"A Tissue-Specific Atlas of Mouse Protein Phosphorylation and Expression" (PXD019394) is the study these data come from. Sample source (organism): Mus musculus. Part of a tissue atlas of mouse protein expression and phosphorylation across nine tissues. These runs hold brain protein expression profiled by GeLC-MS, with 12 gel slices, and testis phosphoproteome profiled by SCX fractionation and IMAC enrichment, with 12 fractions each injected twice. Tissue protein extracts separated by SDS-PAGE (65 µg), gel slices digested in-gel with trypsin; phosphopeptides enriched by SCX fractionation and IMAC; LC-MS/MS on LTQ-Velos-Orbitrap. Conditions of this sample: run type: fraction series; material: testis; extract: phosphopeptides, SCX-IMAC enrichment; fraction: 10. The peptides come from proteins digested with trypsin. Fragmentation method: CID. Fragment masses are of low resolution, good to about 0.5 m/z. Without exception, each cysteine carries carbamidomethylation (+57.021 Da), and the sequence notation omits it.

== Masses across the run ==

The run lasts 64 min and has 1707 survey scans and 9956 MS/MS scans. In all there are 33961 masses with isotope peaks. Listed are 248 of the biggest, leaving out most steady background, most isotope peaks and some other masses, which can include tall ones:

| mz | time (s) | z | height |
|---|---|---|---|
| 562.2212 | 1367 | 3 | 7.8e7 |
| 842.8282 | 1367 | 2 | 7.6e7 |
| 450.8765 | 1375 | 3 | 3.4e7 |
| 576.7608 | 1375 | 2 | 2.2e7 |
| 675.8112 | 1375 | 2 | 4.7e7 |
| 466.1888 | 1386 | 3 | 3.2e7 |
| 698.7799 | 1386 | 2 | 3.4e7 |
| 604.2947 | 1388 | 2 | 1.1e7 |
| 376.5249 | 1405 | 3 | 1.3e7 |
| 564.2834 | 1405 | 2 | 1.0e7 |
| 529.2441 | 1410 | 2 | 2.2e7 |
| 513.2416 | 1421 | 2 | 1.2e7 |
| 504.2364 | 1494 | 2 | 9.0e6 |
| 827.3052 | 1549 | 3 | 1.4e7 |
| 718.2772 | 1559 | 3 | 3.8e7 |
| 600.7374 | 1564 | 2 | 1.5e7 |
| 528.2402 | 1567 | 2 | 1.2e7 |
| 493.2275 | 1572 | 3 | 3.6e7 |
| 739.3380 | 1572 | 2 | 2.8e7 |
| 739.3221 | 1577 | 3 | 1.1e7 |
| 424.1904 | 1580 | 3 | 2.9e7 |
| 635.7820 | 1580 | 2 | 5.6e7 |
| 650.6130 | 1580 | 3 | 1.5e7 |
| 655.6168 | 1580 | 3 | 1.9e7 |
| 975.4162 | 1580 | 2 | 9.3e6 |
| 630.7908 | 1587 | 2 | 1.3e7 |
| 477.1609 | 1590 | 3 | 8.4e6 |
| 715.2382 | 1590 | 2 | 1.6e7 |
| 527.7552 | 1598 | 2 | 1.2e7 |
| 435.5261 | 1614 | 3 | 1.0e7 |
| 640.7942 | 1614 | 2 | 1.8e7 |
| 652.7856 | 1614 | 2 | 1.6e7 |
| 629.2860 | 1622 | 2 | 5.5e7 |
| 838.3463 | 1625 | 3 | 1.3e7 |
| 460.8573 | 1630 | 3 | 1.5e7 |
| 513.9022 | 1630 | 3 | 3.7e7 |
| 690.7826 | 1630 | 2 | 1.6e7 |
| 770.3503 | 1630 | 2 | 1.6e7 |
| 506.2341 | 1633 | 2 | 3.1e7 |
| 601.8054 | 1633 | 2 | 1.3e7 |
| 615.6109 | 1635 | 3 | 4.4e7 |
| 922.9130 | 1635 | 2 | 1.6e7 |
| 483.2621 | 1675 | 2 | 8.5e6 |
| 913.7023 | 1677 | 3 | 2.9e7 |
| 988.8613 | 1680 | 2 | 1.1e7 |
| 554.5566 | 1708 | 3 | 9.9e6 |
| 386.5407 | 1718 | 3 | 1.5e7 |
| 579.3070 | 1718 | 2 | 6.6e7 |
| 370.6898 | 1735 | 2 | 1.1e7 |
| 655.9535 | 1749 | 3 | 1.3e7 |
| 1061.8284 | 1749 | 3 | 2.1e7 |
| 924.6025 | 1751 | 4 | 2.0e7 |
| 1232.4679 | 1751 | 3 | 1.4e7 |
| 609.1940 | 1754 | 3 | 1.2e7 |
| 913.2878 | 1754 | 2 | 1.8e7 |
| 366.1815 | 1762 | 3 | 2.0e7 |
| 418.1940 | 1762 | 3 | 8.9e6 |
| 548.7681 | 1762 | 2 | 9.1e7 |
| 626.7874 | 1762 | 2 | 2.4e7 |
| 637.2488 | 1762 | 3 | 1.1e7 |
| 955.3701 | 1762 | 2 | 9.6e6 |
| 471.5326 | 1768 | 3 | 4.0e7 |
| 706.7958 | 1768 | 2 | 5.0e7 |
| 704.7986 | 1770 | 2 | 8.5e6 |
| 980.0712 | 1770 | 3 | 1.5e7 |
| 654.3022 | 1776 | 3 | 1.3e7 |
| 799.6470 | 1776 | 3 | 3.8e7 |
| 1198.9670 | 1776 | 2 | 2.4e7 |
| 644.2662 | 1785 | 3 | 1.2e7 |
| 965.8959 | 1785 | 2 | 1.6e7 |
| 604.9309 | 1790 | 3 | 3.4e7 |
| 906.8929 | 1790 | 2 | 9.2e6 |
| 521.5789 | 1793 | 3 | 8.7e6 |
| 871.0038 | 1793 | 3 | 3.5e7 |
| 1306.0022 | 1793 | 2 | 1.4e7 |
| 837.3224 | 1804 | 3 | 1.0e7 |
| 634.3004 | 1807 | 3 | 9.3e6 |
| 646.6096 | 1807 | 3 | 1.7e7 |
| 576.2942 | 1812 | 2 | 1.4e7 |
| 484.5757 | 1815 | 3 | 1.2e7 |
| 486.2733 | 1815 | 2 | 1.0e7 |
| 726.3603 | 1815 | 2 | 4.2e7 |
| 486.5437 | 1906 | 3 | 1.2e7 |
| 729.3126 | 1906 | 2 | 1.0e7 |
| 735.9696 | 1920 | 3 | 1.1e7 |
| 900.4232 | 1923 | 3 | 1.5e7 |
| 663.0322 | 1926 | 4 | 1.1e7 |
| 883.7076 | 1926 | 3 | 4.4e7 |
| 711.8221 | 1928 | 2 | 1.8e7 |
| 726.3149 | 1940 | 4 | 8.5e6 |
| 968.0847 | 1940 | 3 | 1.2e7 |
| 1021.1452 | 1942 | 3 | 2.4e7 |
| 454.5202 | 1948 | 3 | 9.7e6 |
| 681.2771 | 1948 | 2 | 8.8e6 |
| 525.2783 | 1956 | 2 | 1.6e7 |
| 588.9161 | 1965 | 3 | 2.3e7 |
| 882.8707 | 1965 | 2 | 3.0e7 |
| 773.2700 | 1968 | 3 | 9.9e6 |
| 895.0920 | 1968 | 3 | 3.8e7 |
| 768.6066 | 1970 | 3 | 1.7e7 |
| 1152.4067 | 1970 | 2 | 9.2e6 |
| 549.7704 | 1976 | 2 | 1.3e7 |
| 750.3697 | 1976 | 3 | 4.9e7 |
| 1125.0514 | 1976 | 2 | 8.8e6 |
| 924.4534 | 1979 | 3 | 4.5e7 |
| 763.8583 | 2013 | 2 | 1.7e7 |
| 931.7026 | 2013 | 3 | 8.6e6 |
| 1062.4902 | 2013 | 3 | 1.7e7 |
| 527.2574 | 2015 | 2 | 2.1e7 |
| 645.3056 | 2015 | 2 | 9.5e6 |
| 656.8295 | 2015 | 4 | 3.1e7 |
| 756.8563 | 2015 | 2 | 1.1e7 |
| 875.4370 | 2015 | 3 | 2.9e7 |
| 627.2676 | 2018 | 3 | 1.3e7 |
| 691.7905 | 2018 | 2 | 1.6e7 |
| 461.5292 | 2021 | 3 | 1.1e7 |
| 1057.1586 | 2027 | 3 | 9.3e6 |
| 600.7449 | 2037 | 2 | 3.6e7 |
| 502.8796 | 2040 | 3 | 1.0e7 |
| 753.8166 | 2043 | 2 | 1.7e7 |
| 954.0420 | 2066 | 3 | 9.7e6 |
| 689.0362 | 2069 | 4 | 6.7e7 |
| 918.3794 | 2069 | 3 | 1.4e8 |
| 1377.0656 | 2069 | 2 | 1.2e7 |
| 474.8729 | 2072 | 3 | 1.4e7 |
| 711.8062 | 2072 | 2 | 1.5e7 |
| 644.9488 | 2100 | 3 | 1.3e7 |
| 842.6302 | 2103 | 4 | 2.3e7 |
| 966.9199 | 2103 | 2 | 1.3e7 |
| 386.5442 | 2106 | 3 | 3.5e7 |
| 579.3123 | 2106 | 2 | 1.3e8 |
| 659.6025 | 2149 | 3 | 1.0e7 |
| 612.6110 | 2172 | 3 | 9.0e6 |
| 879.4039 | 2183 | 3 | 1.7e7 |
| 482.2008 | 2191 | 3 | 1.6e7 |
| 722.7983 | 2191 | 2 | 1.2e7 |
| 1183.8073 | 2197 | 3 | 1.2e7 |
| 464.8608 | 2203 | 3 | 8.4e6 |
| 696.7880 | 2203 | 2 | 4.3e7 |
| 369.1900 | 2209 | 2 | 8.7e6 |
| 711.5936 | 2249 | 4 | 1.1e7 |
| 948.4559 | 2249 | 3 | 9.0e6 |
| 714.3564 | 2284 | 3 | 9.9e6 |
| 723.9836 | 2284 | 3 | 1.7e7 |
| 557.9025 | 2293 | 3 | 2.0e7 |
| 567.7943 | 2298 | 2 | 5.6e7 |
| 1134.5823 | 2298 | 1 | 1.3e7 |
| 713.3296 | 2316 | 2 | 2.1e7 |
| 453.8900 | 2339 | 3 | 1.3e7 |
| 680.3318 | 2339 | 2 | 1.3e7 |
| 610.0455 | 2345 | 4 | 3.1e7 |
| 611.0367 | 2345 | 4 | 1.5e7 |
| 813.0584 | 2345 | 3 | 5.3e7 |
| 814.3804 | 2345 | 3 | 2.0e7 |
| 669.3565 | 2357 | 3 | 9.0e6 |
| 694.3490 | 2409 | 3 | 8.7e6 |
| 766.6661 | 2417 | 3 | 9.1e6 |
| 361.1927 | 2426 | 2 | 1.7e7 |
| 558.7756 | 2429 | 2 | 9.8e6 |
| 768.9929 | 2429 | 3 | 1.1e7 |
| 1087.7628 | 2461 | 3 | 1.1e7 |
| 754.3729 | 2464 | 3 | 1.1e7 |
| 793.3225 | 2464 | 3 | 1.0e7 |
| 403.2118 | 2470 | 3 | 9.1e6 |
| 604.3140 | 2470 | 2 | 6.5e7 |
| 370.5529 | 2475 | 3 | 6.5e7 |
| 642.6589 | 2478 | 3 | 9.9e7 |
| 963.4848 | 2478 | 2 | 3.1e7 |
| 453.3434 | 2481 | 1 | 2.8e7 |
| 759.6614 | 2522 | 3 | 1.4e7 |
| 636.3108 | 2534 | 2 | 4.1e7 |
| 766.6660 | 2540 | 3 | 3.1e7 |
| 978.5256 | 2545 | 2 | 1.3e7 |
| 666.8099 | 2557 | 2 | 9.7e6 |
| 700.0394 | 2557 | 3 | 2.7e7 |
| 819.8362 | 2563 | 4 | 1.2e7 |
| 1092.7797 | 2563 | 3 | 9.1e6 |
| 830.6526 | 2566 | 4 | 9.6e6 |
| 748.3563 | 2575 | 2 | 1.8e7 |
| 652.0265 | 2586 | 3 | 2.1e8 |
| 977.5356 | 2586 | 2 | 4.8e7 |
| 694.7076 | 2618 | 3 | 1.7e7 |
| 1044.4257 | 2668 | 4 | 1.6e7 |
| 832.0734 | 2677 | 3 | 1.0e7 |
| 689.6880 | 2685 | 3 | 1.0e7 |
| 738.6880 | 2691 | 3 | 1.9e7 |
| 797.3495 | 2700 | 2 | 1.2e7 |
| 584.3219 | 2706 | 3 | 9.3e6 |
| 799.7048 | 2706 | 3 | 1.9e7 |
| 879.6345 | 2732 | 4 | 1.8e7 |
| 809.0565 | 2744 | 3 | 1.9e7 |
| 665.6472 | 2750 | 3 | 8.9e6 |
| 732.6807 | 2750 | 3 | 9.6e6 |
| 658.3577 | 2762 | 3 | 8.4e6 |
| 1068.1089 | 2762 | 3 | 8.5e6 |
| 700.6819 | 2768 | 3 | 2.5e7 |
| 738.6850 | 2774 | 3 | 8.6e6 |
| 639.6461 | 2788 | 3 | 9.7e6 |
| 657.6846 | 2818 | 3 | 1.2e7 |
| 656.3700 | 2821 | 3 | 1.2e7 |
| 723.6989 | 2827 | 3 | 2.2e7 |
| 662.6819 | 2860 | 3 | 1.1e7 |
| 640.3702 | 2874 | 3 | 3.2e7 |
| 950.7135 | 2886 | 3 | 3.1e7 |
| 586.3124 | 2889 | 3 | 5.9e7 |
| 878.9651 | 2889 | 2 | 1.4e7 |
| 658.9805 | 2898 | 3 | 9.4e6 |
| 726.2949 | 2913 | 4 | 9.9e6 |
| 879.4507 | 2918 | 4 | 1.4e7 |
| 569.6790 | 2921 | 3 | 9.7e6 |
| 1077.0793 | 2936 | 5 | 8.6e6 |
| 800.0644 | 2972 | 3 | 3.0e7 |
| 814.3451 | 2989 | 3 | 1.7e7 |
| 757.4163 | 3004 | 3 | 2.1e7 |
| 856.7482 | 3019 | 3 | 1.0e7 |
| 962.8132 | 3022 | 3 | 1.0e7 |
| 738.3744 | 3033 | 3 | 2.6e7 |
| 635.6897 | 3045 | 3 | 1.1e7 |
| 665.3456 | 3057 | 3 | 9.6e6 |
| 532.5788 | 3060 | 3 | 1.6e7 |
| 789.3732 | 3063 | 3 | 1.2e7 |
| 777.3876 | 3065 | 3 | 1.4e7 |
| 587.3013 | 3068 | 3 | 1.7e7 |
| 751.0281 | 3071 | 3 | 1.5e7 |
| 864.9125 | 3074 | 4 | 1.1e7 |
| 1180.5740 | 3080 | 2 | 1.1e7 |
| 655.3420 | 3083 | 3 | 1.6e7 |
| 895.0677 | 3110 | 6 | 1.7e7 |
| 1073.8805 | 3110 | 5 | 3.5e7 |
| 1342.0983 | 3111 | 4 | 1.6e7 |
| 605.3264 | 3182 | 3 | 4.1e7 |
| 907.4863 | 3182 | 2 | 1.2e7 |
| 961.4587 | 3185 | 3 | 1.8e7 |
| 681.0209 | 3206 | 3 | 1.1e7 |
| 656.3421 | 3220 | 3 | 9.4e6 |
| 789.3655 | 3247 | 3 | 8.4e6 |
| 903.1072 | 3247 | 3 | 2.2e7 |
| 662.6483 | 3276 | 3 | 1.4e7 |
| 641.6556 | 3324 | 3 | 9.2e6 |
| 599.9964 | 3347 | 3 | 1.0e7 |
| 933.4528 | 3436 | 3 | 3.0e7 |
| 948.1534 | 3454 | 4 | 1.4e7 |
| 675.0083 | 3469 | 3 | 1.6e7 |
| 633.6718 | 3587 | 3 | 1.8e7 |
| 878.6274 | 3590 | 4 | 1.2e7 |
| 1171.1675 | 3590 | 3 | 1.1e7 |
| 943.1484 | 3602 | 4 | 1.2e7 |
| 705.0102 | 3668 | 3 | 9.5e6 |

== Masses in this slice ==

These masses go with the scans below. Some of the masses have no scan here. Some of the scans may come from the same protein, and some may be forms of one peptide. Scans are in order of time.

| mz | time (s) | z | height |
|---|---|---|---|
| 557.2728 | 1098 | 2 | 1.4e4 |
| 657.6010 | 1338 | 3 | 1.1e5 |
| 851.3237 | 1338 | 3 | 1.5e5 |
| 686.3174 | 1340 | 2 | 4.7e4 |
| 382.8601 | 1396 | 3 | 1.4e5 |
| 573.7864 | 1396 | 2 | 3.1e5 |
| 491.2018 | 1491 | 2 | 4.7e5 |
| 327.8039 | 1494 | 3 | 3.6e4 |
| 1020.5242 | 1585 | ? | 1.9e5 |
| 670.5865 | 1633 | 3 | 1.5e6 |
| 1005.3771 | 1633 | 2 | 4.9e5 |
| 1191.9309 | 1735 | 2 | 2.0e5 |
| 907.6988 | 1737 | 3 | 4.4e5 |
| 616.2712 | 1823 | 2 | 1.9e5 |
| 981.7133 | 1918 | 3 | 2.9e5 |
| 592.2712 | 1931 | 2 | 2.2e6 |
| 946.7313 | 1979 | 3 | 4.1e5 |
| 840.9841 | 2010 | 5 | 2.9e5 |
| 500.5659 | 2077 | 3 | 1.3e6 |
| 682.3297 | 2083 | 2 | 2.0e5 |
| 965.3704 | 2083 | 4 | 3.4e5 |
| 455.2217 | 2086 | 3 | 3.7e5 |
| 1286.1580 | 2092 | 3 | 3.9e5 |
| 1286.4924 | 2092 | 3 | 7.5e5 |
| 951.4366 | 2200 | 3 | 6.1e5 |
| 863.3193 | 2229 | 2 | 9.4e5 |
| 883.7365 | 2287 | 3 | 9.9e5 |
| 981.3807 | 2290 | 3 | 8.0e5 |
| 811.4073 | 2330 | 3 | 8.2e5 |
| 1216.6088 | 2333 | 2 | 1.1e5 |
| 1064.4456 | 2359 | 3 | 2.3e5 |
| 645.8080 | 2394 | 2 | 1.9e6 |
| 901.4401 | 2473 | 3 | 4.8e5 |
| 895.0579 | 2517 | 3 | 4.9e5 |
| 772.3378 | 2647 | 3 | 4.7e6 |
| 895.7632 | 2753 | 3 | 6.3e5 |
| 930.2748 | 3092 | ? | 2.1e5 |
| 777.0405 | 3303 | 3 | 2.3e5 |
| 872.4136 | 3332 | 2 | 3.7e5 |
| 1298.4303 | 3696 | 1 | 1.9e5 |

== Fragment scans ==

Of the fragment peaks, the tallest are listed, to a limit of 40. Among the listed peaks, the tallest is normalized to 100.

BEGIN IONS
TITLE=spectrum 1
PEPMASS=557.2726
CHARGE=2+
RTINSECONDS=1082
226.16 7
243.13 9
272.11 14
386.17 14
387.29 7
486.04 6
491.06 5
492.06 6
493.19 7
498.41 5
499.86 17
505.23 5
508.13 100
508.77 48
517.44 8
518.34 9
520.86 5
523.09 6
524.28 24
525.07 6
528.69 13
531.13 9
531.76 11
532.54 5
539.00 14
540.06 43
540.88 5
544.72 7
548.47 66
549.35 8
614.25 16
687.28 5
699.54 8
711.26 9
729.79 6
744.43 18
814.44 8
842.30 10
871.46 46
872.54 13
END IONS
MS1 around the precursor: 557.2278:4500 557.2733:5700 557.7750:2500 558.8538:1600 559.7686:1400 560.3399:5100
Marked peaks: y3 +PNR (386.17), y7 (814.44), y8 +G (871.46), b2 +NQ (243.13), b2-17 (226.16), b7-17 (711.26), a3 or y2-17 (272.11), y5 or b6 (614.25), prec-18(2+) (548.47), y8 iso1 (872.54)
Possible sequences:
- NQGSINNPNR	99%

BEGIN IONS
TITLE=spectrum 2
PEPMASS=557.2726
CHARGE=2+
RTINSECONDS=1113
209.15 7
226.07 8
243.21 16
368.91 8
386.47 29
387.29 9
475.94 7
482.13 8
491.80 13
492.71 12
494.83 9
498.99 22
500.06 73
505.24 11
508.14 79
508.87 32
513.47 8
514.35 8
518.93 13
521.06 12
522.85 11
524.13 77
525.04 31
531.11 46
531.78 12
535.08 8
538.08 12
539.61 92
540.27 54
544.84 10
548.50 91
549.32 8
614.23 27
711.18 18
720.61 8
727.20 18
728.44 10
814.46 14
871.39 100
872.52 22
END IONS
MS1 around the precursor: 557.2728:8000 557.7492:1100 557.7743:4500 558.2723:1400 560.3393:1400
The same precursor as scan 1. The peaks in common include that scan's b2, y7 and y8.
Marked peaks: y6 (727.20), y7 +S (814.46), y8 +G (871.39), b2 +NQ (243.21), b2-17 (226.07), b7-17 (711.18), b5-18 or y4-18 (482.13), y4 or b5 (500.06), y5 or b6 (614.23), prec-18(2+) (548.50), y8 iso1 (872.52)
Possible sequences:
- NQGSINNPNR	99%

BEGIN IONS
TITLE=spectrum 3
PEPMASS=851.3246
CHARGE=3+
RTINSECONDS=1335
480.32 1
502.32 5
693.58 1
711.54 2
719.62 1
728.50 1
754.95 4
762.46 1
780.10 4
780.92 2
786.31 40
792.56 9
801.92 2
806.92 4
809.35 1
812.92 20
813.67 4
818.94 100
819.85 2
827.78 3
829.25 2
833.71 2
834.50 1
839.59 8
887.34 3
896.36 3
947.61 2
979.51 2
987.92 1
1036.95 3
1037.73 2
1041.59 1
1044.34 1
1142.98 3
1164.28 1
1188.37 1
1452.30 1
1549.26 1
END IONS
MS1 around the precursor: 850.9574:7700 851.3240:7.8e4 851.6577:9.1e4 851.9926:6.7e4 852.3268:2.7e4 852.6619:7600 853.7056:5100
Marked peaks: y9(2+) (502.32), y14(2+) (754.95), y18(2+) (1036.95), y20(2+) +PD (1142.98), b14(2+) (839.59), prec-98(3+) (818.94)
Possible sequences:
- [Gln->pyro-Glu]-QRPDS[Phospho]DS[Phospho]DSSSEDKRGNEGSQK	60%
- [Gln->pyro-Glu]-QRPDS[Phospho]DSDS[Phospho]SSEDKRGNEGSQK	5%
The peaks do not settle the modification site.

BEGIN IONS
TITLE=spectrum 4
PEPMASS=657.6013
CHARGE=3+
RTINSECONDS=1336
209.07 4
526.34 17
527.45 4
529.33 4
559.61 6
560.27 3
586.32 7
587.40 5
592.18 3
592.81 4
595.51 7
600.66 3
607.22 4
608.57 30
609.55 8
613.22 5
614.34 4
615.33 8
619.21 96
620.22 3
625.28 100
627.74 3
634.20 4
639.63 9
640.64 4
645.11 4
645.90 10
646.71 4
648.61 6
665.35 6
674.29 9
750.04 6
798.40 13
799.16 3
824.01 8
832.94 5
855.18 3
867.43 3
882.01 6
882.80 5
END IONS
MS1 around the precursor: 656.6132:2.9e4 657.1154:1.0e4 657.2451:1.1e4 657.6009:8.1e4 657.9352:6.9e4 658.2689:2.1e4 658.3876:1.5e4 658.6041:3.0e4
Marked peaks: y5 (526.34), y8 +SSS[Phospho] (867.43), y16(2+) (798.40), y17(2+) +S[Phospho] (882.01), b2 +AH (209.07), b13(2+) (639.63), y14-98(2+) (665.35), y17-98(2+) (832.94), b14-98(2+) (674.29), prec-98(3+) (625.28), y5 iso1 (527.45)
Possible sequences:
- AHS[Phospho]PAEGASSESSS[Phospho]PGPKK	45%
- AHS[Phospho]PAEGASSESS[Phospho]SPGPKK	15%
- AHS[Phospho]PAEGASSES[Phospho]SSPGPKK	15%
- AHS[Phospho]PAEGASS[Phospho]ESSSPGPKK	5%
The peaks do not settle the modification site.

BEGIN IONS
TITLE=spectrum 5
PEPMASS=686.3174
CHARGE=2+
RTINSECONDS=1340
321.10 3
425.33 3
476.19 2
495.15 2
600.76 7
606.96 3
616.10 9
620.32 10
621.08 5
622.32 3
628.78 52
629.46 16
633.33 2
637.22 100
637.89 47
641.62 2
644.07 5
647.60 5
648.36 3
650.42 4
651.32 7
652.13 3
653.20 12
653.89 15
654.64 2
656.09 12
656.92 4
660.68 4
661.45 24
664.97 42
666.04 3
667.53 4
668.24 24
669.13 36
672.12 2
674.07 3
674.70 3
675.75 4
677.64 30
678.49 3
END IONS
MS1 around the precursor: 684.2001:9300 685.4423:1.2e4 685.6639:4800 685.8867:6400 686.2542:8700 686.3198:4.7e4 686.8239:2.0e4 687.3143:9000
Marked peaks: nothing assigned
Possible sequences: unassigned

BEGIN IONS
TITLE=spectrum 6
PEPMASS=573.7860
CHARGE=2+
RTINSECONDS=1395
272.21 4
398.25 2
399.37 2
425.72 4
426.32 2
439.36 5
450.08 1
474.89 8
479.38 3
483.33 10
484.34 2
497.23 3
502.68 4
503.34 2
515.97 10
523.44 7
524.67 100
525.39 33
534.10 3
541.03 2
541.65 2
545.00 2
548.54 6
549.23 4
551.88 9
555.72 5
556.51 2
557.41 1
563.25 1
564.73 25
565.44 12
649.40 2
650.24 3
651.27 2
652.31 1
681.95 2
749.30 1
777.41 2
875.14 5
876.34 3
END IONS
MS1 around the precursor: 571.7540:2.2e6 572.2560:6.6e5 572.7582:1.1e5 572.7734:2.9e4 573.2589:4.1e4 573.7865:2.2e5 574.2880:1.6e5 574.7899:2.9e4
Marked peaks: y2 +PR (272.21), y4 +PN (483.33), y5 +S[Phospho] (650.24), y7(2+) +KV (439.36), y8(2+) +A (474.89), y9(2+) +P (523.44), b5 (497.23), y8-98(2+) (425.72), b5-18 (479.38), b8-98 (777.41), prec-98(2+) (524.67), prec-18(2+) (564.73), y4 iso1 (484.34)
Possible sequences:
- TPAKVS[Phospho]PNPR	99%

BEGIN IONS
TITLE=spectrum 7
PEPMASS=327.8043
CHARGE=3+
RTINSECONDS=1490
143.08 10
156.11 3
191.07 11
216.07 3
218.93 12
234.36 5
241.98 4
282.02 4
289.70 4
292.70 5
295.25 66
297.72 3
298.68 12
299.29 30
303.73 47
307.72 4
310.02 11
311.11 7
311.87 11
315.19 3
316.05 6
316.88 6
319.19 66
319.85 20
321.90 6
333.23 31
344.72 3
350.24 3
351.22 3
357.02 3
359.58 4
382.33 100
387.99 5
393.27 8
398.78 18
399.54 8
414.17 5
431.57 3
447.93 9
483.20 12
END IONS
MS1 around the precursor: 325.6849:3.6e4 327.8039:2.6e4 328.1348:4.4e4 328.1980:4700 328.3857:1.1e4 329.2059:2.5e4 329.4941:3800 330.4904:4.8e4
Marked peaks: y7(2+) (382.33), y8(2+) +M (447.93), b2 +SM (218.93), b6(2+) (319.19), y7-98(2+) (333.23), y8-98(2+) (398.78), a2 (191.07), y6(2+) or b7-98(2+) (298.68), prec-98(3+) (295.25)
Possible sequences:
- SMS[Phospho]GGHGLR	99%

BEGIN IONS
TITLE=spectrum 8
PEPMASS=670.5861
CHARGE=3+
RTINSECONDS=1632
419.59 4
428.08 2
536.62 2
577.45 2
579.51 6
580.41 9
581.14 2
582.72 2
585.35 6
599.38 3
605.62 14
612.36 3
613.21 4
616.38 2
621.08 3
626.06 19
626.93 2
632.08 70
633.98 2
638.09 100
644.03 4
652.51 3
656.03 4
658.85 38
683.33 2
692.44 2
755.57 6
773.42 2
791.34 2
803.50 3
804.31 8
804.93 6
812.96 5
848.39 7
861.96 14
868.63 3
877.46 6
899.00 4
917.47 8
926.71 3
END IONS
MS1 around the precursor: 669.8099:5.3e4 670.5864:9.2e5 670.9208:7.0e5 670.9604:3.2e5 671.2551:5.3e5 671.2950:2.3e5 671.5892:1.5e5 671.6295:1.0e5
Marked peaks: y10(2+) (580.41), y12(2+) +GS[Phospho] (692.44), y14(2+) +GS[Phospho] (804.31), y15(2+) +D (861.96), y15-98(2+) (812.96), y16-98(2+) (877.46), b12-18(2+) (626.06), prec-98(3+) (638.09)
Possible sequences:
- GTEDGS[Phospho]GS[Phospho]PHSPPHLCSK	35%
- GTEDGSGS[Phospho]PHS[Phospho]PPHLCSK	15%
- GTEDGS[Phospho]GSPHS[Phospho]PPHLCSK	15%
- GTEDGSGS[Phospho]PHSPPHLCS[Phospho]K	15%
The peaks do not settle the modification site.

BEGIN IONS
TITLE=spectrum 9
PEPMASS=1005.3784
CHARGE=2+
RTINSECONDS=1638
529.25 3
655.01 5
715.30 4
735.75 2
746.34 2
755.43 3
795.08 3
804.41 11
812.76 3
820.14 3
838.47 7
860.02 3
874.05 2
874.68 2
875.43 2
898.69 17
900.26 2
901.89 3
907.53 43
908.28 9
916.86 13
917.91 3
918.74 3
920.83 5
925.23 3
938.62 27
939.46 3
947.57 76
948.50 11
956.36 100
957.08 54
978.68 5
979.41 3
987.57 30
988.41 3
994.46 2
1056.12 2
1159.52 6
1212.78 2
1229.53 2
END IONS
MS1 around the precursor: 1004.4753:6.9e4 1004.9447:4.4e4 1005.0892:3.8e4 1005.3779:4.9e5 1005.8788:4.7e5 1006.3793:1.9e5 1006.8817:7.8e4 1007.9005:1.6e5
Marked peaks: b10 (925.23), y8-98 (987.57), y11-98(2+) (655.01), y14-98(2+) (755.43), b6-18 (529.25), b10-18 (907.53), b11-98 (994.46), y14(2+) or y6-17 (804.41), prec-98(2+) (956.36), y8-98 iso1 (988.41)
Possible sequences:
- GTEDGSGSPHS[Phospho]PPHLCS[Phospho]K	20%
- GTEDGS[Phospho]GS[Phospho]PHSPPHLCSK	20%
- GTEDGSGS[Phospho]PHS[Phospho]PPHLCSK	20%
- GTEDGSGS[Phospho]PHSPPHLCS[Phospho]K	15%
The peaks do not settle the modification site.

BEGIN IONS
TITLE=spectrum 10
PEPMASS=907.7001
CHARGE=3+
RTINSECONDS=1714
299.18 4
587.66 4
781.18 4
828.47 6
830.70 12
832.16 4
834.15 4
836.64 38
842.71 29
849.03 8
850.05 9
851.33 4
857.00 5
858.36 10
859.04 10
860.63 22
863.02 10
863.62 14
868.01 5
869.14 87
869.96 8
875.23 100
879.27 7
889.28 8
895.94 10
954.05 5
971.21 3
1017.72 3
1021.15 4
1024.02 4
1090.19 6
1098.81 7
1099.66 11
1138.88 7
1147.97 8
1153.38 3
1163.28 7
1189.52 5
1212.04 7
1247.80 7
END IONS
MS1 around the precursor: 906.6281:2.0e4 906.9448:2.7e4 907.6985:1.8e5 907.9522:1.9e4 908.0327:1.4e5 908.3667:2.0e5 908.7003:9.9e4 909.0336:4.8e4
Marked peaks: y8 (869.14), y10 +RQ (1153.38), y17(2+) (1098.81), y19(2+) +IN (1212.04), b2 +MS[Phospho] (299.18), b12(2+) (863.02), b20(3+) (850.05), y8-18 (851.33), y19-98(2+) (1163.28), y20-18(3+) or y20-17(3+) (858.36), prec-98(3+) (875.23), y8 iso1 (869.96)
Possible sequences:
- MS[Phospho]INLCMERS[Phospho]WRQAGQGLS[Phospho]TR	25%
- MS[Phospho]INLCMERSWRQAGQGLS[Phospho]T[Phospho]R	10%
- MS[Phospho]INLCMERS[Phospho]WRQAGQGLST[Phospho]R	10%
The peaks do not settle the modification site.

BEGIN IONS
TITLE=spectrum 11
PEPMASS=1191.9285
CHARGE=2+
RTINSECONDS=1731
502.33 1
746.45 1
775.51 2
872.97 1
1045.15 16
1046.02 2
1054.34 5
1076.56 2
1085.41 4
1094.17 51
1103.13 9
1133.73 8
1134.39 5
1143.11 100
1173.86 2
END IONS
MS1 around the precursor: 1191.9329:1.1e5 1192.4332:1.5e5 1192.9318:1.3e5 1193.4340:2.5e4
Marked peaks: y4 (502.33), y6 +ED (746.45), b7-98 (775.51), prec-98(2+) (1143.11)
Possible sequences:
- ARIYS[Phospho]SDS[Phospho]DEGS[Phospho]EEDKAQR	25%
- ARIYSS[Phospho]DS[Phospho]DEGS[Phospho]EEDKAQR	20%
The peaks do not settle the modification site.

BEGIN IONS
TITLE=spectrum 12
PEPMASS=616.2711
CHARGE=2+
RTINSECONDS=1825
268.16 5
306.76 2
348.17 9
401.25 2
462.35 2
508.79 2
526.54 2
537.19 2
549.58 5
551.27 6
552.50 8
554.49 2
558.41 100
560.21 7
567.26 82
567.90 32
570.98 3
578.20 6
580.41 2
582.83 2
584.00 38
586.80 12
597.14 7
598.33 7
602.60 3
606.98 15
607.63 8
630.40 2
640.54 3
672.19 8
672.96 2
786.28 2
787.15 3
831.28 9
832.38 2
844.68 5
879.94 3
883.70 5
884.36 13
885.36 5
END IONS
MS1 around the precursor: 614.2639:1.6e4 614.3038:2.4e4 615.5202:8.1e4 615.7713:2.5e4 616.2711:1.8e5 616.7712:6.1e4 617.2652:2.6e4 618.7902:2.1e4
Marked peaks: y3 +SS[Phospho]K (401.25), y6 +TGI (672.19), y7 +D (787.15), y8 +P (884.36), b3 +[Gln->pyro-Glu]-QVH (348.17), b5 +PD (560.21), b8 +TGI (831.28), y8-98 (786.28), prec-98(2+) (567.26), prec-18(2+) (606.98), b8 iso1 (832.38), y8 iso1 (885.36)
Possible sequences:
- [Gln->pyro-Glu]-QVHPDTGISS[Phospho]K	55%
- [Gln->pyro-Glu]-QVHPDTGIS[Phospho]SK	45%
The peaks do not settle the modification site.

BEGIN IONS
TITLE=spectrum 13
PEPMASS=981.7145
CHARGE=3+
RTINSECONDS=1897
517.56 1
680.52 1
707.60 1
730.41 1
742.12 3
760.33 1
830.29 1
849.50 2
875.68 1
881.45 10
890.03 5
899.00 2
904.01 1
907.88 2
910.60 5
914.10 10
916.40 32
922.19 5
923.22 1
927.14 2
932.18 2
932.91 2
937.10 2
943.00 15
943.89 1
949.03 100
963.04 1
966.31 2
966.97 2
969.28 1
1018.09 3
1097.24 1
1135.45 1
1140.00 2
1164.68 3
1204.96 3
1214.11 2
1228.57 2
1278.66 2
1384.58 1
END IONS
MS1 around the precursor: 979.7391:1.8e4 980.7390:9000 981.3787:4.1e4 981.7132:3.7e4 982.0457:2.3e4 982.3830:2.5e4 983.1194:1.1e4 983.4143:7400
Marked peaks: b8 (890.03), b9 +Q (1018.09), y23-98(3+) (881.45), b21-98(2+) (1164.68), y23(3+) or y16-98(2+) (914.10), prec-98(3+) (949.03)
Possible sequences:
- SDGEEEQDQKSES[Phospho]ARGSDS[Phospho]EDEVLR at M+1	25%
- SDGEEEQDQKS[Phospho]ESARGSDS[Phospho]EDEVLR at M+1	25%
- SDGEEEQDQKSESARGS[Phospho]DS[Phospho]EDEVLR at M+1	15%
- SDGEEEQDQKSES[Phospho]ARGS[Phospho]DSEDEVLR at M+1	10%
The peaks do not settle the modification site.

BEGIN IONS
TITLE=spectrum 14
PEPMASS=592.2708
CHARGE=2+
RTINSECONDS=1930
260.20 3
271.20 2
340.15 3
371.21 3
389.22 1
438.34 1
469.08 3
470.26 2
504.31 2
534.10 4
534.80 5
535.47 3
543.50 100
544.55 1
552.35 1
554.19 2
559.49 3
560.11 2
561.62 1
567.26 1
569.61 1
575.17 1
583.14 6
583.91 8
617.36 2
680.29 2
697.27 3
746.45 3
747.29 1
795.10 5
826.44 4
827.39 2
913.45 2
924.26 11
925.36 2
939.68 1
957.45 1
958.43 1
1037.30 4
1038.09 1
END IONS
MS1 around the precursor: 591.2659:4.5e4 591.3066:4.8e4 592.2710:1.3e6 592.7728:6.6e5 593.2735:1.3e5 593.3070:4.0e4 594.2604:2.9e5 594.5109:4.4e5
Marked peaks: y2 +LK (260.20), y3 +E (389.22), y6 +EID (746.45), b5 (680.29), b7 +DE (924.26), b8 +L (1037.30), y3-18 (371.21), b3-98 (340.15), b4-98 (469.08), b6-98 (697.27), b7-98 (826.44), prec-98(2+) (543.50), y6 iso1 (747.29), b7-98 iso1 (827.39), b7 iso1 (925.36)
Possible sequences:
- RNS[Phospho]EIDELK	99%

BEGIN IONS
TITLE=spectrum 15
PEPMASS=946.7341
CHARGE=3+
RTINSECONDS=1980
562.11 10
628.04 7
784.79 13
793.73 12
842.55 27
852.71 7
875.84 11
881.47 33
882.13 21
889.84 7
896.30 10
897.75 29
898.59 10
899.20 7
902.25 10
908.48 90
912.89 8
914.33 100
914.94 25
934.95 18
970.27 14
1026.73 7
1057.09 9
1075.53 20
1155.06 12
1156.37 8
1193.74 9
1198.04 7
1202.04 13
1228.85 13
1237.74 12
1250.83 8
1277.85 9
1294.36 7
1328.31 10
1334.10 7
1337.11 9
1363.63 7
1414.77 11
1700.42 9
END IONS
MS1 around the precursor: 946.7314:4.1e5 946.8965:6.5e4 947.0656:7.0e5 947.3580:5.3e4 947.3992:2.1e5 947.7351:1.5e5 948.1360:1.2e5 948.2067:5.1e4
Marked peaks: y5 (562.11), y11(2+) (628.04), y14(2+) +CGD (793.73), y15(2+) +P (842.55), y17(2+) +GQ (934.95), y20(2+) +PLA (1075.53), y23(2+) +PSS[Phospho] (1250.83), b8 (899.20), y11-98 (1156.37), y23-98(2+) (1202.04), b9 or y18(2+) (970.27), y24-17(2+) or y24-18(2+) (1277.85)
Possible sequences:
- HEAPSS[Phospho]PLAGQPCGDDQNAS[Phospho]PSKLSK	50%
- HEAPSS[Phospho]PLAGQPCGDDQNASPSKLS[Phospho]K	15%
- HEAPS[Phospho]SPLAGQPCGDDQNAS[Phospho]PSKLSK	15%
- HEAPSS[Phospho]PLAGQPCGDDQNASPS[Phospho]KLSK	10%
The peaks do not settle the modification site.

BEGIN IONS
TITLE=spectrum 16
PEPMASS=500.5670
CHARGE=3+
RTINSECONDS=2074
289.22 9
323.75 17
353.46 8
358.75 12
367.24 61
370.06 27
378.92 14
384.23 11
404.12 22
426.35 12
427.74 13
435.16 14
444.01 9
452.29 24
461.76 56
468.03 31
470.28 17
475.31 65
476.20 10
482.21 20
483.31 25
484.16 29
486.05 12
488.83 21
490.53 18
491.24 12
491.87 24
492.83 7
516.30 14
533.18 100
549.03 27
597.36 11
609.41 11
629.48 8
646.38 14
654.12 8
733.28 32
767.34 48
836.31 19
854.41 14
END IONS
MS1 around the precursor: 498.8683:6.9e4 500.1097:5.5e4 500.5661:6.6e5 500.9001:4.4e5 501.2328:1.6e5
Marked peaks: y2 +NR (289.22), y3 +D (404.12), y4 +E (533.18), y5 +L (646.38), y5(2+) (323.75), y6 +S (733.28), y6(2+) (367.24), y8(2+) +GI (452.29), b7 (767.34), b7(2+) (384.23), b8 +S (854.41), b8(2+) (427.74), b9(2+) +L (484.16), b10(2+) +E (549.03), b8-18 (836.31), b8-98(2+) (378.92), b9-98(2+) (435.16), b9-18(2+) (475.31), a4 (482.21), b11-18(2+) or b5 (597.36), prec-98(3+) (468.03)
Possible sequences:
- RSS[Phospho]VSGISLEDNR	60%
- RSSVS[Phospho]GISLEDNR	20%
- RS[Phospho]SVSGISLEDNR	15%
The peaks do not settle the modification site.

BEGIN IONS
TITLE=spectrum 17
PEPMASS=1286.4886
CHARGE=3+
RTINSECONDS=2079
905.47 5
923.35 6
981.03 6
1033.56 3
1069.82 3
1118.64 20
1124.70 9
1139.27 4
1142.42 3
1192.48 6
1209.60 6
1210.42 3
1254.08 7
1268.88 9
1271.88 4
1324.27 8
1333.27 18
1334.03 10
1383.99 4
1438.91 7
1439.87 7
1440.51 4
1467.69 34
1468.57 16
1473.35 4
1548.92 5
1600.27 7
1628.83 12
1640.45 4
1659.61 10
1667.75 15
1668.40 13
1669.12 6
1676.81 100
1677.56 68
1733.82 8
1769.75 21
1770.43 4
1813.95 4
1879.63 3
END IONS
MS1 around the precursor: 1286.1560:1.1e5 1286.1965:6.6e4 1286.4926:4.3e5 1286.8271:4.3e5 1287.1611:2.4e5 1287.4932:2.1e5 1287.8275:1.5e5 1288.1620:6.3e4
Marked peaks: y19(2+) (981.03), y21(2+) +CQ (1124.70), y24(2+) +CQE (1333.27), y26(2+) +PD (1439.87), y27(2+) +G (1467.69), y28(3+) +Y (1033.56), y29(2+) +T (1600.27), y30(2+) +G (1628.83), y31(2+) +P (1676.81), y31(3+) (1118.64), y32(2+) +L (1733.82), y33(2+) +C (1813.95), y33(3+) (1209.60), b8 (923.35), b15 (1769.75), b32(2+) (1770.43), y31-18(2+) (1668.40), b8-18 (905.47), b16-18 (1879.63), b25-18(2+) (1383.99)
Possible sequences:
- ACCLPGTYGPDCQECQGGSERPCSGN[Deamidated]GYCSGDGSR	65%
- ACCLPGTYGPDCQECQGGSERPCSGNGYCSGDGSR at M+1	10%

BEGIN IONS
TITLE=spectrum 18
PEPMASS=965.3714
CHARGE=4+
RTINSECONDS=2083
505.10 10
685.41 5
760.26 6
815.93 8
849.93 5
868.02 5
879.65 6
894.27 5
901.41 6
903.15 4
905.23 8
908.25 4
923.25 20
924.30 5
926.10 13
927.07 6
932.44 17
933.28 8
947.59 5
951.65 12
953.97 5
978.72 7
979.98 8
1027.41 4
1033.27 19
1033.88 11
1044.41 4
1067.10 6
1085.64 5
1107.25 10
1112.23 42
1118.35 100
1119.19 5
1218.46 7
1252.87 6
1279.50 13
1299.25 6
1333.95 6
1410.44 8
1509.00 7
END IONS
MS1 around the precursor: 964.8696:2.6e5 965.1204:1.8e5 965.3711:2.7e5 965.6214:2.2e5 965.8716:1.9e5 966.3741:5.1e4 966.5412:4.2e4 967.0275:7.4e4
Marked peaks: y8 (901.41), y18(2+) (951.65), y20(2+) +QG (1044.41), y23(2+) +QEC (1252.87), y28(3+) (1033.27), y31(3+) +PGT (1118.35), b4 (505.10), b7 +PGT (760.26), b8-18 (905.23), b8 or y17(2+) (923.25), y31-18(3+) or y11-17 (1112.23)
Possible sequences:
- ACCLPGTYGPDCQECQGGSERPCSGNGYCSGDGSR at M+2	85%

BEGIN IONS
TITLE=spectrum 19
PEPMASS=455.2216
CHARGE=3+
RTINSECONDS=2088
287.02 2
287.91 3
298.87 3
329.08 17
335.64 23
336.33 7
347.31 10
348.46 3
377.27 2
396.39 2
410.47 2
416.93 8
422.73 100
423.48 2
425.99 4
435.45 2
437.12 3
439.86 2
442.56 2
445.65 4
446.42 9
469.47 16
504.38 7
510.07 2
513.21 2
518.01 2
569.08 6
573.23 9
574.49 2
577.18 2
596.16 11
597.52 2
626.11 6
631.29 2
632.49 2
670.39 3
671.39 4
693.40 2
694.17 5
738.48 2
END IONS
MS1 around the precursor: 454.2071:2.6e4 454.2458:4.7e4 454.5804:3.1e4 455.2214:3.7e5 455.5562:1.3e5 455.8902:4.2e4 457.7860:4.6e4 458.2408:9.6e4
Marked peaks: y3 +PGR (329.08), y5 +PF (573.23), y6 +P (670.39), y6(2+) (335.64), b5 (694.17), y7-98(2+) (377.27), b5-98 (596.16), b5-98(2+) (298.87), b6-98(2+) (347.31), b8-98(2+) (469.47), prec-98(3+) (422.73)
Possible sequences:
- LNRET[Phospho]PPFPGR	99%

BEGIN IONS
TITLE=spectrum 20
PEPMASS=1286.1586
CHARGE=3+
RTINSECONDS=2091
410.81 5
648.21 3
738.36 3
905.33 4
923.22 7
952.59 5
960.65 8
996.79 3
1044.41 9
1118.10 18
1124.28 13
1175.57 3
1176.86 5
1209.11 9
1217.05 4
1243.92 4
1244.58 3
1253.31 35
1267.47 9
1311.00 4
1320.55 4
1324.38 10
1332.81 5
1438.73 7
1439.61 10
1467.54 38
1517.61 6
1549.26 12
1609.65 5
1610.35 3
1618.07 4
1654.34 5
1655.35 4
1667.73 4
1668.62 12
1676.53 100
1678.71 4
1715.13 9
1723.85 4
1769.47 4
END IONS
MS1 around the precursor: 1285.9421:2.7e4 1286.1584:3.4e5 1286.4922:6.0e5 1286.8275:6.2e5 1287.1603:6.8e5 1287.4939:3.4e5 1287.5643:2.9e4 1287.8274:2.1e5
Marked peaks: y7 (738.36), y20(2+) (1044.41), y21(2+) +C (1124.28), y23(2+) +QE (1253.31), y24(2+) +C (1332.81), y27(2+) +GPD (1467.54), y28(2+) +Y (1549.26), y31(2+) +PGT (1676.53), y31(3+) (1118.10), y33(3+) +CL (1209.11), b14 (1609.65), y23-18(2+) (1243.92), y31-18(2+) (1667.73), y31-17(2+) (1668.62), b8-18 (905.33)
Possible sequences:
- ACCLPGTYGPDCQECQGGSERPCSGNGYCSGDGSR	90%

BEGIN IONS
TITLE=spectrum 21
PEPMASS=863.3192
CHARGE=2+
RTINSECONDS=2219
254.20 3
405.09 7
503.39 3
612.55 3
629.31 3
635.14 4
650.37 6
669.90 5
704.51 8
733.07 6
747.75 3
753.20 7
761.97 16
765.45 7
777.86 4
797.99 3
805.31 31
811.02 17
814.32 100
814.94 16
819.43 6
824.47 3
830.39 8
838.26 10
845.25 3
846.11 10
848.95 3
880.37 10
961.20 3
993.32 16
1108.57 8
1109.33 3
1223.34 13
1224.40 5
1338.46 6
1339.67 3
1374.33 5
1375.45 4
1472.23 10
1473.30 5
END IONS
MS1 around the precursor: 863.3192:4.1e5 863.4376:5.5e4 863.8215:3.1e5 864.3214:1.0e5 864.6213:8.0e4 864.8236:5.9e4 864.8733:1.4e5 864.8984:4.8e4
Marked peaks: y6 (733.07), y7 +L (846.11), y8 +D (961.20), y13 (1472.23), b2 +RP (254.20), b6 (650.37), b7 +D (765.45), b8 +D (880.37), b9 +L (993.32), b10 +D (1108.57), b11 +D (1223.34), b12 +D (1338.46), b13(2+) +S[Phospho] (753.20), b14(2+) +D (811.02), y4-98 (405.09), y6-98 (635.14), y13-98 (1374.33), b13-98(2+) (704.51), b14-98(2+) (761.97), prec-98(2+) (814.32), b11 iso1 (1224.40), y13 iso1 (1473.30)
Possible sequences:
- RPPPAMDDLDDDS[Phospho]DS	95%

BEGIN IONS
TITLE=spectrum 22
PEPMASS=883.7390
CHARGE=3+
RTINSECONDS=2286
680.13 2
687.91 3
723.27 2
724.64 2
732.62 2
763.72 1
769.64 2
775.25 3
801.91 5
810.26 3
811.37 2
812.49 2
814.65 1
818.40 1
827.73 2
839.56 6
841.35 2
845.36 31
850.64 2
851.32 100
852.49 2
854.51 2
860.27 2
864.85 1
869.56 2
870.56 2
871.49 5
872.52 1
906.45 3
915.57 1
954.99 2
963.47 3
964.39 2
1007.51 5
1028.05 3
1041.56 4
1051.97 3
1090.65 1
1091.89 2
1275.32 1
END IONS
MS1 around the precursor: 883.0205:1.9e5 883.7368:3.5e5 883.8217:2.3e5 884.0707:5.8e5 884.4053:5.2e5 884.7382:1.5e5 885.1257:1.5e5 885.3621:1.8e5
Marked peaks: y6 (723.27), y7 +S (810.26), y12(2+) (687.91), y19-98(2+) (1041.56), b16-98(2+) (871.49), b19-98(2+) (1028.05), b20-98(2+) (1091.89), prec-98(3+) (851.32), y7 iso1 (811.37)
Possible sequences:
- VEQLS[Phospho]SGLEHDNLEAHSPEQPPR	45%
- VEQLSS[Phospho]GLEHDNLEAHSPEQPPR	35%
- VEQLSSGLEHDNLEAHS[Phospho]PEQPPR	5%
The peaks do not settle the modification site.

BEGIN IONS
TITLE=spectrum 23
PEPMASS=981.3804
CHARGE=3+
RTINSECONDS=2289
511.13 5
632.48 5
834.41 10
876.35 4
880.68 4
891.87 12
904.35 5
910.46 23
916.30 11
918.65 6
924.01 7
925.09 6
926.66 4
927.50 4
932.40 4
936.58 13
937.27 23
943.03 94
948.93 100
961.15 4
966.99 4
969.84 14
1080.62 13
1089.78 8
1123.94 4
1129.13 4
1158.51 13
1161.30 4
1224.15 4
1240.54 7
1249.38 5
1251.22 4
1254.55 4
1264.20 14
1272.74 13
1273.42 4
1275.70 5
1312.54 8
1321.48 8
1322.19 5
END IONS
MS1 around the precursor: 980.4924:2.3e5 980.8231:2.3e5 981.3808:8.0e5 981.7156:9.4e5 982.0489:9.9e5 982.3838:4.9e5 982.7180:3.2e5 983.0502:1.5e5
Marked peaks: y11 (1275.70), y21(2+) (1251.22), y23(3+) +LD (910.46), b8 (876.35), b15(2+) (891.87), b18(2+) +YTM (1089.78), y16-98(2+) (927.50), y20-98(2+) (1158.51), b18-18(2+) (1080.62), b19-18(2+) (1123.94), b22-98(2+) (1272.74), b22-18(2+) (1312.54), b14(2+) or y21(3+) (834.41), prec-98(3+) (948.93)
Possible sequences:
- GRLDSSEMDHS[Phospho]ENEDYTMSS[Phospho]PLPGK	25%
- GRLDSS[Phospho]EMDHSENEDYTMSS[Phospho]PLPGK	15%
- GRLDSSEMDHS[Phospho]ENEDYTMS[Phospho]SPLPGK	15%
- GRLDSSEMDHS[Phospho]ENEDYT[Phospho]MSSPLPGK	5%
The peaks do not settle the modification site.

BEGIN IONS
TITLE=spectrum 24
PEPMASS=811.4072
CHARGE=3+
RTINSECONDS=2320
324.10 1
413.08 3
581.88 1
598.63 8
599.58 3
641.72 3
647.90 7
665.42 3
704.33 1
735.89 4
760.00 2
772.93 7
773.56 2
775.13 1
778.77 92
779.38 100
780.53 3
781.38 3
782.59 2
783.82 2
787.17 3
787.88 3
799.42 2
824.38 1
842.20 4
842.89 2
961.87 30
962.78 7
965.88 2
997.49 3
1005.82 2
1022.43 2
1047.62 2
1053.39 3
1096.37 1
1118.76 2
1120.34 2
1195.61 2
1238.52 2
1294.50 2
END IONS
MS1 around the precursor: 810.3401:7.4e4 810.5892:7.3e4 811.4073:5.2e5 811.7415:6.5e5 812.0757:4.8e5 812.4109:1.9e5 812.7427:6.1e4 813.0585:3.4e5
Marked peaks: y11(2+) (598.63), y12(2+) +V (647.90), y16(2+) (842.20), y19(2+) +PAA (961.87), b4-98 (413.08), prec-98(3+) (778.77)
Possible sequences:
- [Acetyl]-S[Phospho]ETAPAASSTLVPAPVEKPSSKR	85%
- [Acetyl]-SET[Phospho]APAASSTLVPAPVEKPSSKR	5%
The peaks do not settle the modification site.

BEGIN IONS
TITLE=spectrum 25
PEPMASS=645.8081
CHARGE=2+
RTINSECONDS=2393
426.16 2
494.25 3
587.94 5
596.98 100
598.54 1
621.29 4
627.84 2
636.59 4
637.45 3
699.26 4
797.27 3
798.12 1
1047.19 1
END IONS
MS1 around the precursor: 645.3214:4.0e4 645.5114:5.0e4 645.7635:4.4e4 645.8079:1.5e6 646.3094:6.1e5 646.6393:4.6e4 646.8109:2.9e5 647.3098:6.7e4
Marked peaks: y4 (494.25), b7 (797.27), b4-98 (426.16), b7-98 (699.26), prec-98(2+) (596.98), prec-18(2+) (636.59), b7 iso1 (798.12)
Possible sequences:
- RSIS[Phospho]ASDLSFK	50%
- RSISAS[Phospho]DLSFK	20%
- RS[Phospho]ISASDLSFK	15%
The peaks do not settle the modification site.

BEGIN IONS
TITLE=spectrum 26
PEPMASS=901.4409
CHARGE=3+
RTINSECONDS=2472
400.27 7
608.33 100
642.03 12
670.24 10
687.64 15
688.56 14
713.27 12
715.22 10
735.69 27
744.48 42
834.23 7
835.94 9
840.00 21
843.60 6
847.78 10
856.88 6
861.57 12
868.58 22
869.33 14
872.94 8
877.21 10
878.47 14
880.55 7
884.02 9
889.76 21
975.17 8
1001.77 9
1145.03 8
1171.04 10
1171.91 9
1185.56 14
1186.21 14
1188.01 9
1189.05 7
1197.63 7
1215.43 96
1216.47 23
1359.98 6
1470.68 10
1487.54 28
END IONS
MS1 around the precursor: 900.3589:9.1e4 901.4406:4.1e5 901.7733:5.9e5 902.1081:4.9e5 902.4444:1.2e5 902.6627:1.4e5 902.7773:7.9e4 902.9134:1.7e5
Marked peaks: y8 (834.23), y12 (1215.43), y12(2+) (608.33), y15 +AAI (1470.68), b9 (975.17), b13(2+) (687.64), b14 +I (1487.54), b22(2+) (1171.04), b14(2+) or y22(3+) (744.48), y12 iso1 (1216.47)
Possible sequences:
- QLTESSEEAKEAAIPGLNEDEVASGK	60%

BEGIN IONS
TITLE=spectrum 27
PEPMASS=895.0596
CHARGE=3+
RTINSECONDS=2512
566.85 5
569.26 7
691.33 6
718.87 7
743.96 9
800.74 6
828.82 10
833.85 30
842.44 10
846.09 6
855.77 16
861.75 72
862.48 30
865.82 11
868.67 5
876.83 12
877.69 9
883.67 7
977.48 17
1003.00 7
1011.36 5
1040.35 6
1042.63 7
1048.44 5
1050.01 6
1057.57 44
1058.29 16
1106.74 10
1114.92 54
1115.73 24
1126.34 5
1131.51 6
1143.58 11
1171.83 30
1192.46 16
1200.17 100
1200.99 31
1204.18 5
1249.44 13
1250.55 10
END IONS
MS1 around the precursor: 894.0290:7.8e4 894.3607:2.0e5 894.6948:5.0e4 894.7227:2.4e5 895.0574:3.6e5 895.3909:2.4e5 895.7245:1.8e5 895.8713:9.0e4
Marked peaks: nothing assigned
Possible sequences: no confident match

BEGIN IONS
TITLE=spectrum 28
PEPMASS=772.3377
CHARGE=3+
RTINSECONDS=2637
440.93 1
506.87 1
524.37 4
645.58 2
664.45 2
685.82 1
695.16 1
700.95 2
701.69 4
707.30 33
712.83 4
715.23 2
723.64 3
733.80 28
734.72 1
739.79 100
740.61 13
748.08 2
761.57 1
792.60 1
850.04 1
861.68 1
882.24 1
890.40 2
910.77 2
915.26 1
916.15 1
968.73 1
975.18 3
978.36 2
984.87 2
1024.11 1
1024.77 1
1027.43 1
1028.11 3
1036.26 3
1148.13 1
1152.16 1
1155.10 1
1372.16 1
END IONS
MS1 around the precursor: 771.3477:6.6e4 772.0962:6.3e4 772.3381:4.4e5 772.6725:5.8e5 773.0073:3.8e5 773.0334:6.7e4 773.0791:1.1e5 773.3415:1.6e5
Marked peaks: y9(2+) (524.37), y12(2+) +PS[Phospho]I (712.83), y16(2+) (910.77), b19(3+) (723.64), b9-98 (890.40), prec-98(3+) (739.79)
Possible sequences:
- HLEDAGST[Phospho]PS[Phospho]IGENDLKFPK	45%
- HLEDAGS[Phospho]TPS[Phospho]IGENDLKFPK	35%
- HLEDAGS[Phospho]T[Phospho]PSIGENDLKFPK	5%
The peaks do not settle the modification site.

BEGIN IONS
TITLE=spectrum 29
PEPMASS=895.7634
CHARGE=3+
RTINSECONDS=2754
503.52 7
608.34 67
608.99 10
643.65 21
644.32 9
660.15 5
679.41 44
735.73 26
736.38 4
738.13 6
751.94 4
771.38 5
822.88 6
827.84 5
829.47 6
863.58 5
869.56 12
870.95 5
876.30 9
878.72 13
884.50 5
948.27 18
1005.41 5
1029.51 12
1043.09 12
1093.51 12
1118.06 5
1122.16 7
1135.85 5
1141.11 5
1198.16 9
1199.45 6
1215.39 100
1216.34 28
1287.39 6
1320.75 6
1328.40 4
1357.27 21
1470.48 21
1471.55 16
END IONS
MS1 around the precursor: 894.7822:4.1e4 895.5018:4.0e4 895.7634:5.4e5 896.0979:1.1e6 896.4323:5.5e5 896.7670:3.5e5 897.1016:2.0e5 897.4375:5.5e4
Marked peaks: y9 (948.27), y13 (1328.40), y25(2+) (1287.39), b12(2+) (643.65), b13(2+) +A (679.41), b17(2+) (869.56), b23(2+) (1198.16), b11(2+) or y12(2+) (608.34), y15(2+) or b14(2+) (735.73), y12 or b11 (1215.39), b14 or y15 (1470.48)
Possible sequences:
- [Gln->pyro-Glu]-QLTESSEEAKEAAIPGLNEDEVASGK	90%

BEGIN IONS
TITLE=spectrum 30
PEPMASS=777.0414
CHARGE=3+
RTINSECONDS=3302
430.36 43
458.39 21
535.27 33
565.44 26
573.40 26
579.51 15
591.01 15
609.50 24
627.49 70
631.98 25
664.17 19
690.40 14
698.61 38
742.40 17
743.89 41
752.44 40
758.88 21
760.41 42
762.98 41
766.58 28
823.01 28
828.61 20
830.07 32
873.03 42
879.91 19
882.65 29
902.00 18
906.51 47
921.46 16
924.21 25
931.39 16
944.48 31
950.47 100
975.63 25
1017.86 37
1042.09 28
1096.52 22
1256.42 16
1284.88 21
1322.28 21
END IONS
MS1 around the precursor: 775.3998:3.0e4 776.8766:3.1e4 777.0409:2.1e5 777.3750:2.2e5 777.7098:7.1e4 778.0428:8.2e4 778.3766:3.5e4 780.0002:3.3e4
Marked peaks: nothing assigned
Possible sequences: not identified

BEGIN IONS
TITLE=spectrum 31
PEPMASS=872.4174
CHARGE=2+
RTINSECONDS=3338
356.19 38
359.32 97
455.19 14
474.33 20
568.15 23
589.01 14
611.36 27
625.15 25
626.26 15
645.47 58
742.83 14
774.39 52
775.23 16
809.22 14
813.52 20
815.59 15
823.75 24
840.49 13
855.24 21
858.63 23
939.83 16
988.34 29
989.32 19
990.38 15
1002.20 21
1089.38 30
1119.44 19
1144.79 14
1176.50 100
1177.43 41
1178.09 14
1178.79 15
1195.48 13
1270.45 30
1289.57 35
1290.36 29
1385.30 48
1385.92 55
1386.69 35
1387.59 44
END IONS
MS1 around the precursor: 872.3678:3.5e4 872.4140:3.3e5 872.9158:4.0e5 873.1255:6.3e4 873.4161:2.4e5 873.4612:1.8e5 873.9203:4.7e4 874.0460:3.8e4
Marked peaks: y3 +PSR (359.32), y4 +D (474.33), y5 +H (611.36), y6 +Y (774.39), y8 +DV (988.34), y9 +M (1119.44), y10 +G (1176.50), y10(2+) (589.01), y11 +I (1289.57), y11(2+) (645.47), b3 +[Gln->pyro-Glu]-QLM (356.19), b4 +V (455.19), b5 +I (568.15), b6 +G (625.15), b11 (1270.45), y6 iso1 (775.23), y8 iso1 (989.32), y10 iso1 (1177.43)
Possible sequences:
- [Gln->pyro-Glu]-QLMVIGMDVYHDPSR	99%

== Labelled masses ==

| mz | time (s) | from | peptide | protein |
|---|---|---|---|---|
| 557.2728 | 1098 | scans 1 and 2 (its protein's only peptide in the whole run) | NQGSINNPNR | Vcf2 (rests on one peptide) |
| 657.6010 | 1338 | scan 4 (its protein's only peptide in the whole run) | AHS[Phospho]PAEGASSESSS[Phospho]PGPKK (site uncertain) | Flcn (rests on one peptide) |
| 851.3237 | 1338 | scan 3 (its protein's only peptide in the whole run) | [Gln->pyro-Glu]-QRPDS[Phospho]DS[Phospho]DSSSEDKRGNEGSQK (uncertain) | Rbm11, if the peptide is right (rests on one peptide) |
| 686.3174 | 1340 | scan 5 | no label | - |
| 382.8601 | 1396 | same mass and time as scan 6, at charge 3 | TPAKVS[Phospho]PNPR | Numa1 |
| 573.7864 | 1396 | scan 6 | TPAKVS[Phospho]PNPR | Numa1 |
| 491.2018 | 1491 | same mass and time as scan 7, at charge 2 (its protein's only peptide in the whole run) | SMS[Phospho]GGHGLR | Tsc2 (rests on one peptide) |
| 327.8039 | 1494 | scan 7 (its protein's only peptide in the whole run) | SMS[Phospho]GGHGLR | Tsc2 (rests on one peptide) |
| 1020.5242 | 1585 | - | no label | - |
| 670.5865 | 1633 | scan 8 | GTEDGS[Phospho]GS[Phospho]PHSPPHLCSK (only a guess) | Wnk1, if the peptide is right |
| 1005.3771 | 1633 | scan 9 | GTEDGSGSPHS[Phospho]PPHLCS[Phospho]K (only a guess) | Wnk1, if the peptide is right |
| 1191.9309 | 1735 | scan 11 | ARIYS[Phospho]SDS[Phospho]DEGS[Phospho]EEDKAQR (only a guess) | Leo1, if the peptide is right |
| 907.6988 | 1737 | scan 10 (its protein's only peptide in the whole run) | MS[Phospho]INLCMERS[Phospho]WRQAGQGLS[Phospho]TR (only a guess) | Uncharacterized protein (Q8BJD4), if the peptide is right (rests on one peptide) |
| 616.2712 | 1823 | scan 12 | [Gln->pyro-Glu]-QVHPDTGISS[Phospho]K (site uncertain) | H2bu2 (or a close relative) |
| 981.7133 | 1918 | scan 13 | SDGEEEQDQKSES[Phospho]ARGSDS[Phospho]EDEVLR at M+1 (only a guess) | Leo1, if the peptide is right |
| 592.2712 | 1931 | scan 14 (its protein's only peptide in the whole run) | RNS[Phospho]EIDELK | Pcnt (rests on one peptide) |
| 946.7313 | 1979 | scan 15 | HEAPSS[Phospho]PLAGQPCGDDQNAS[Phospho]PSKLSK (site uncertain) | Ncor1 |
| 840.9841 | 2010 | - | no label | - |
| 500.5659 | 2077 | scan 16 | RSS[Phospho]VSGISLEDNR (site uncertain) | Pdlim4 |
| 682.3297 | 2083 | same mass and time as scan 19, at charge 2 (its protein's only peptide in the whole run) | LNRET[Phospho]PPFPGR | Lrrc49 (rests on one peptide) |
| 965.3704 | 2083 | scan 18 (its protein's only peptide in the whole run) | ACCLPGTYGPDCQECQGGSERPCSGNGYCSGDGSR at M+2 | Creld2 (rests on one peptide) |
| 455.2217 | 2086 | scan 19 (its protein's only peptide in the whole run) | LNRET[Phospho]PPFPGR | Lrrc49 (rests on one peptide) |
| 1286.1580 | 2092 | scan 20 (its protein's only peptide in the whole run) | ACCLPGTYGPDCQECQGGSERPCSGNGYCSGDGSR | Creld2 (rests on one peptide) |
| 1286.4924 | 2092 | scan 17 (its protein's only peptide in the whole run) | ACCLPGTYGPDCQECQGGSERPCSGN[Deamidated]GYCSGDGSR (uncertain) | Creld2, if the peptide is right (rests on one peptide) |
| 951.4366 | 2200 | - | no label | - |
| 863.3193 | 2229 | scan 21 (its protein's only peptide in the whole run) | RPPPAMDDLDDDS[Phospho]DS | Ptges3l (rests on one peptide) |
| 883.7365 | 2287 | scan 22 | VEQLS[Phospho]SGLEHDNLEAHSPEQPPR (site uncertain) | Pdxdc1 |
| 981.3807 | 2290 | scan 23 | GRLDSSEMDHS[Phospho]ENEDYTMSS[Phospho]PLPGK (only a guess) | Pds5b, if the peptide is right |
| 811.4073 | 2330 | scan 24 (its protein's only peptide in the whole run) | [Acetyl]-S[Phospho]ETAPAASSTLVPAPVEKPSSKR (site uncertain) | H1-6 (rests on one peptide) |
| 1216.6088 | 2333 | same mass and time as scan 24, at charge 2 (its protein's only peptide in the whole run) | [Acetyl]-S[Phospho]ETAPAASSTLVPAPVEKPSSKR (site uncertain) | H1-6 (rests on one peptide) |
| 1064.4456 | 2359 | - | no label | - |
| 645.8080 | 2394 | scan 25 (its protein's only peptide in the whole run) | RSIS[Phospho]ASDLSFK (site uncertain) | Ccdc18 (rests on one peptide) |
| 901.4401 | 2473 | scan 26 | QLTESSEEAKEAAIPGLNEDEVASGK (uncertain) | Nasp, if the peptide is right |
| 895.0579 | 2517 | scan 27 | no label | - |
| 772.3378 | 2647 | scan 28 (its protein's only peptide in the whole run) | HLEDAGST[Phospho]PS[Phospho]IGENDLKFPK (site uncertain) | Rictor (rests on one peptide) |
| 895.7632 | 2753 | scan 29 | [Gln->pyro-Glu]-QLTESSEEAKEAAIPGLNEDEVASGK | Nasp |
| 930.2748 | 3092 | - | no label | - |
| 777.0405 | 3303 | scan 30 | no label | - |
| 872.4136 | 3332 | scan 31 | [Gln->pyro-Glu]-QLMVIGMDVYHDPSR | Piwil2 |
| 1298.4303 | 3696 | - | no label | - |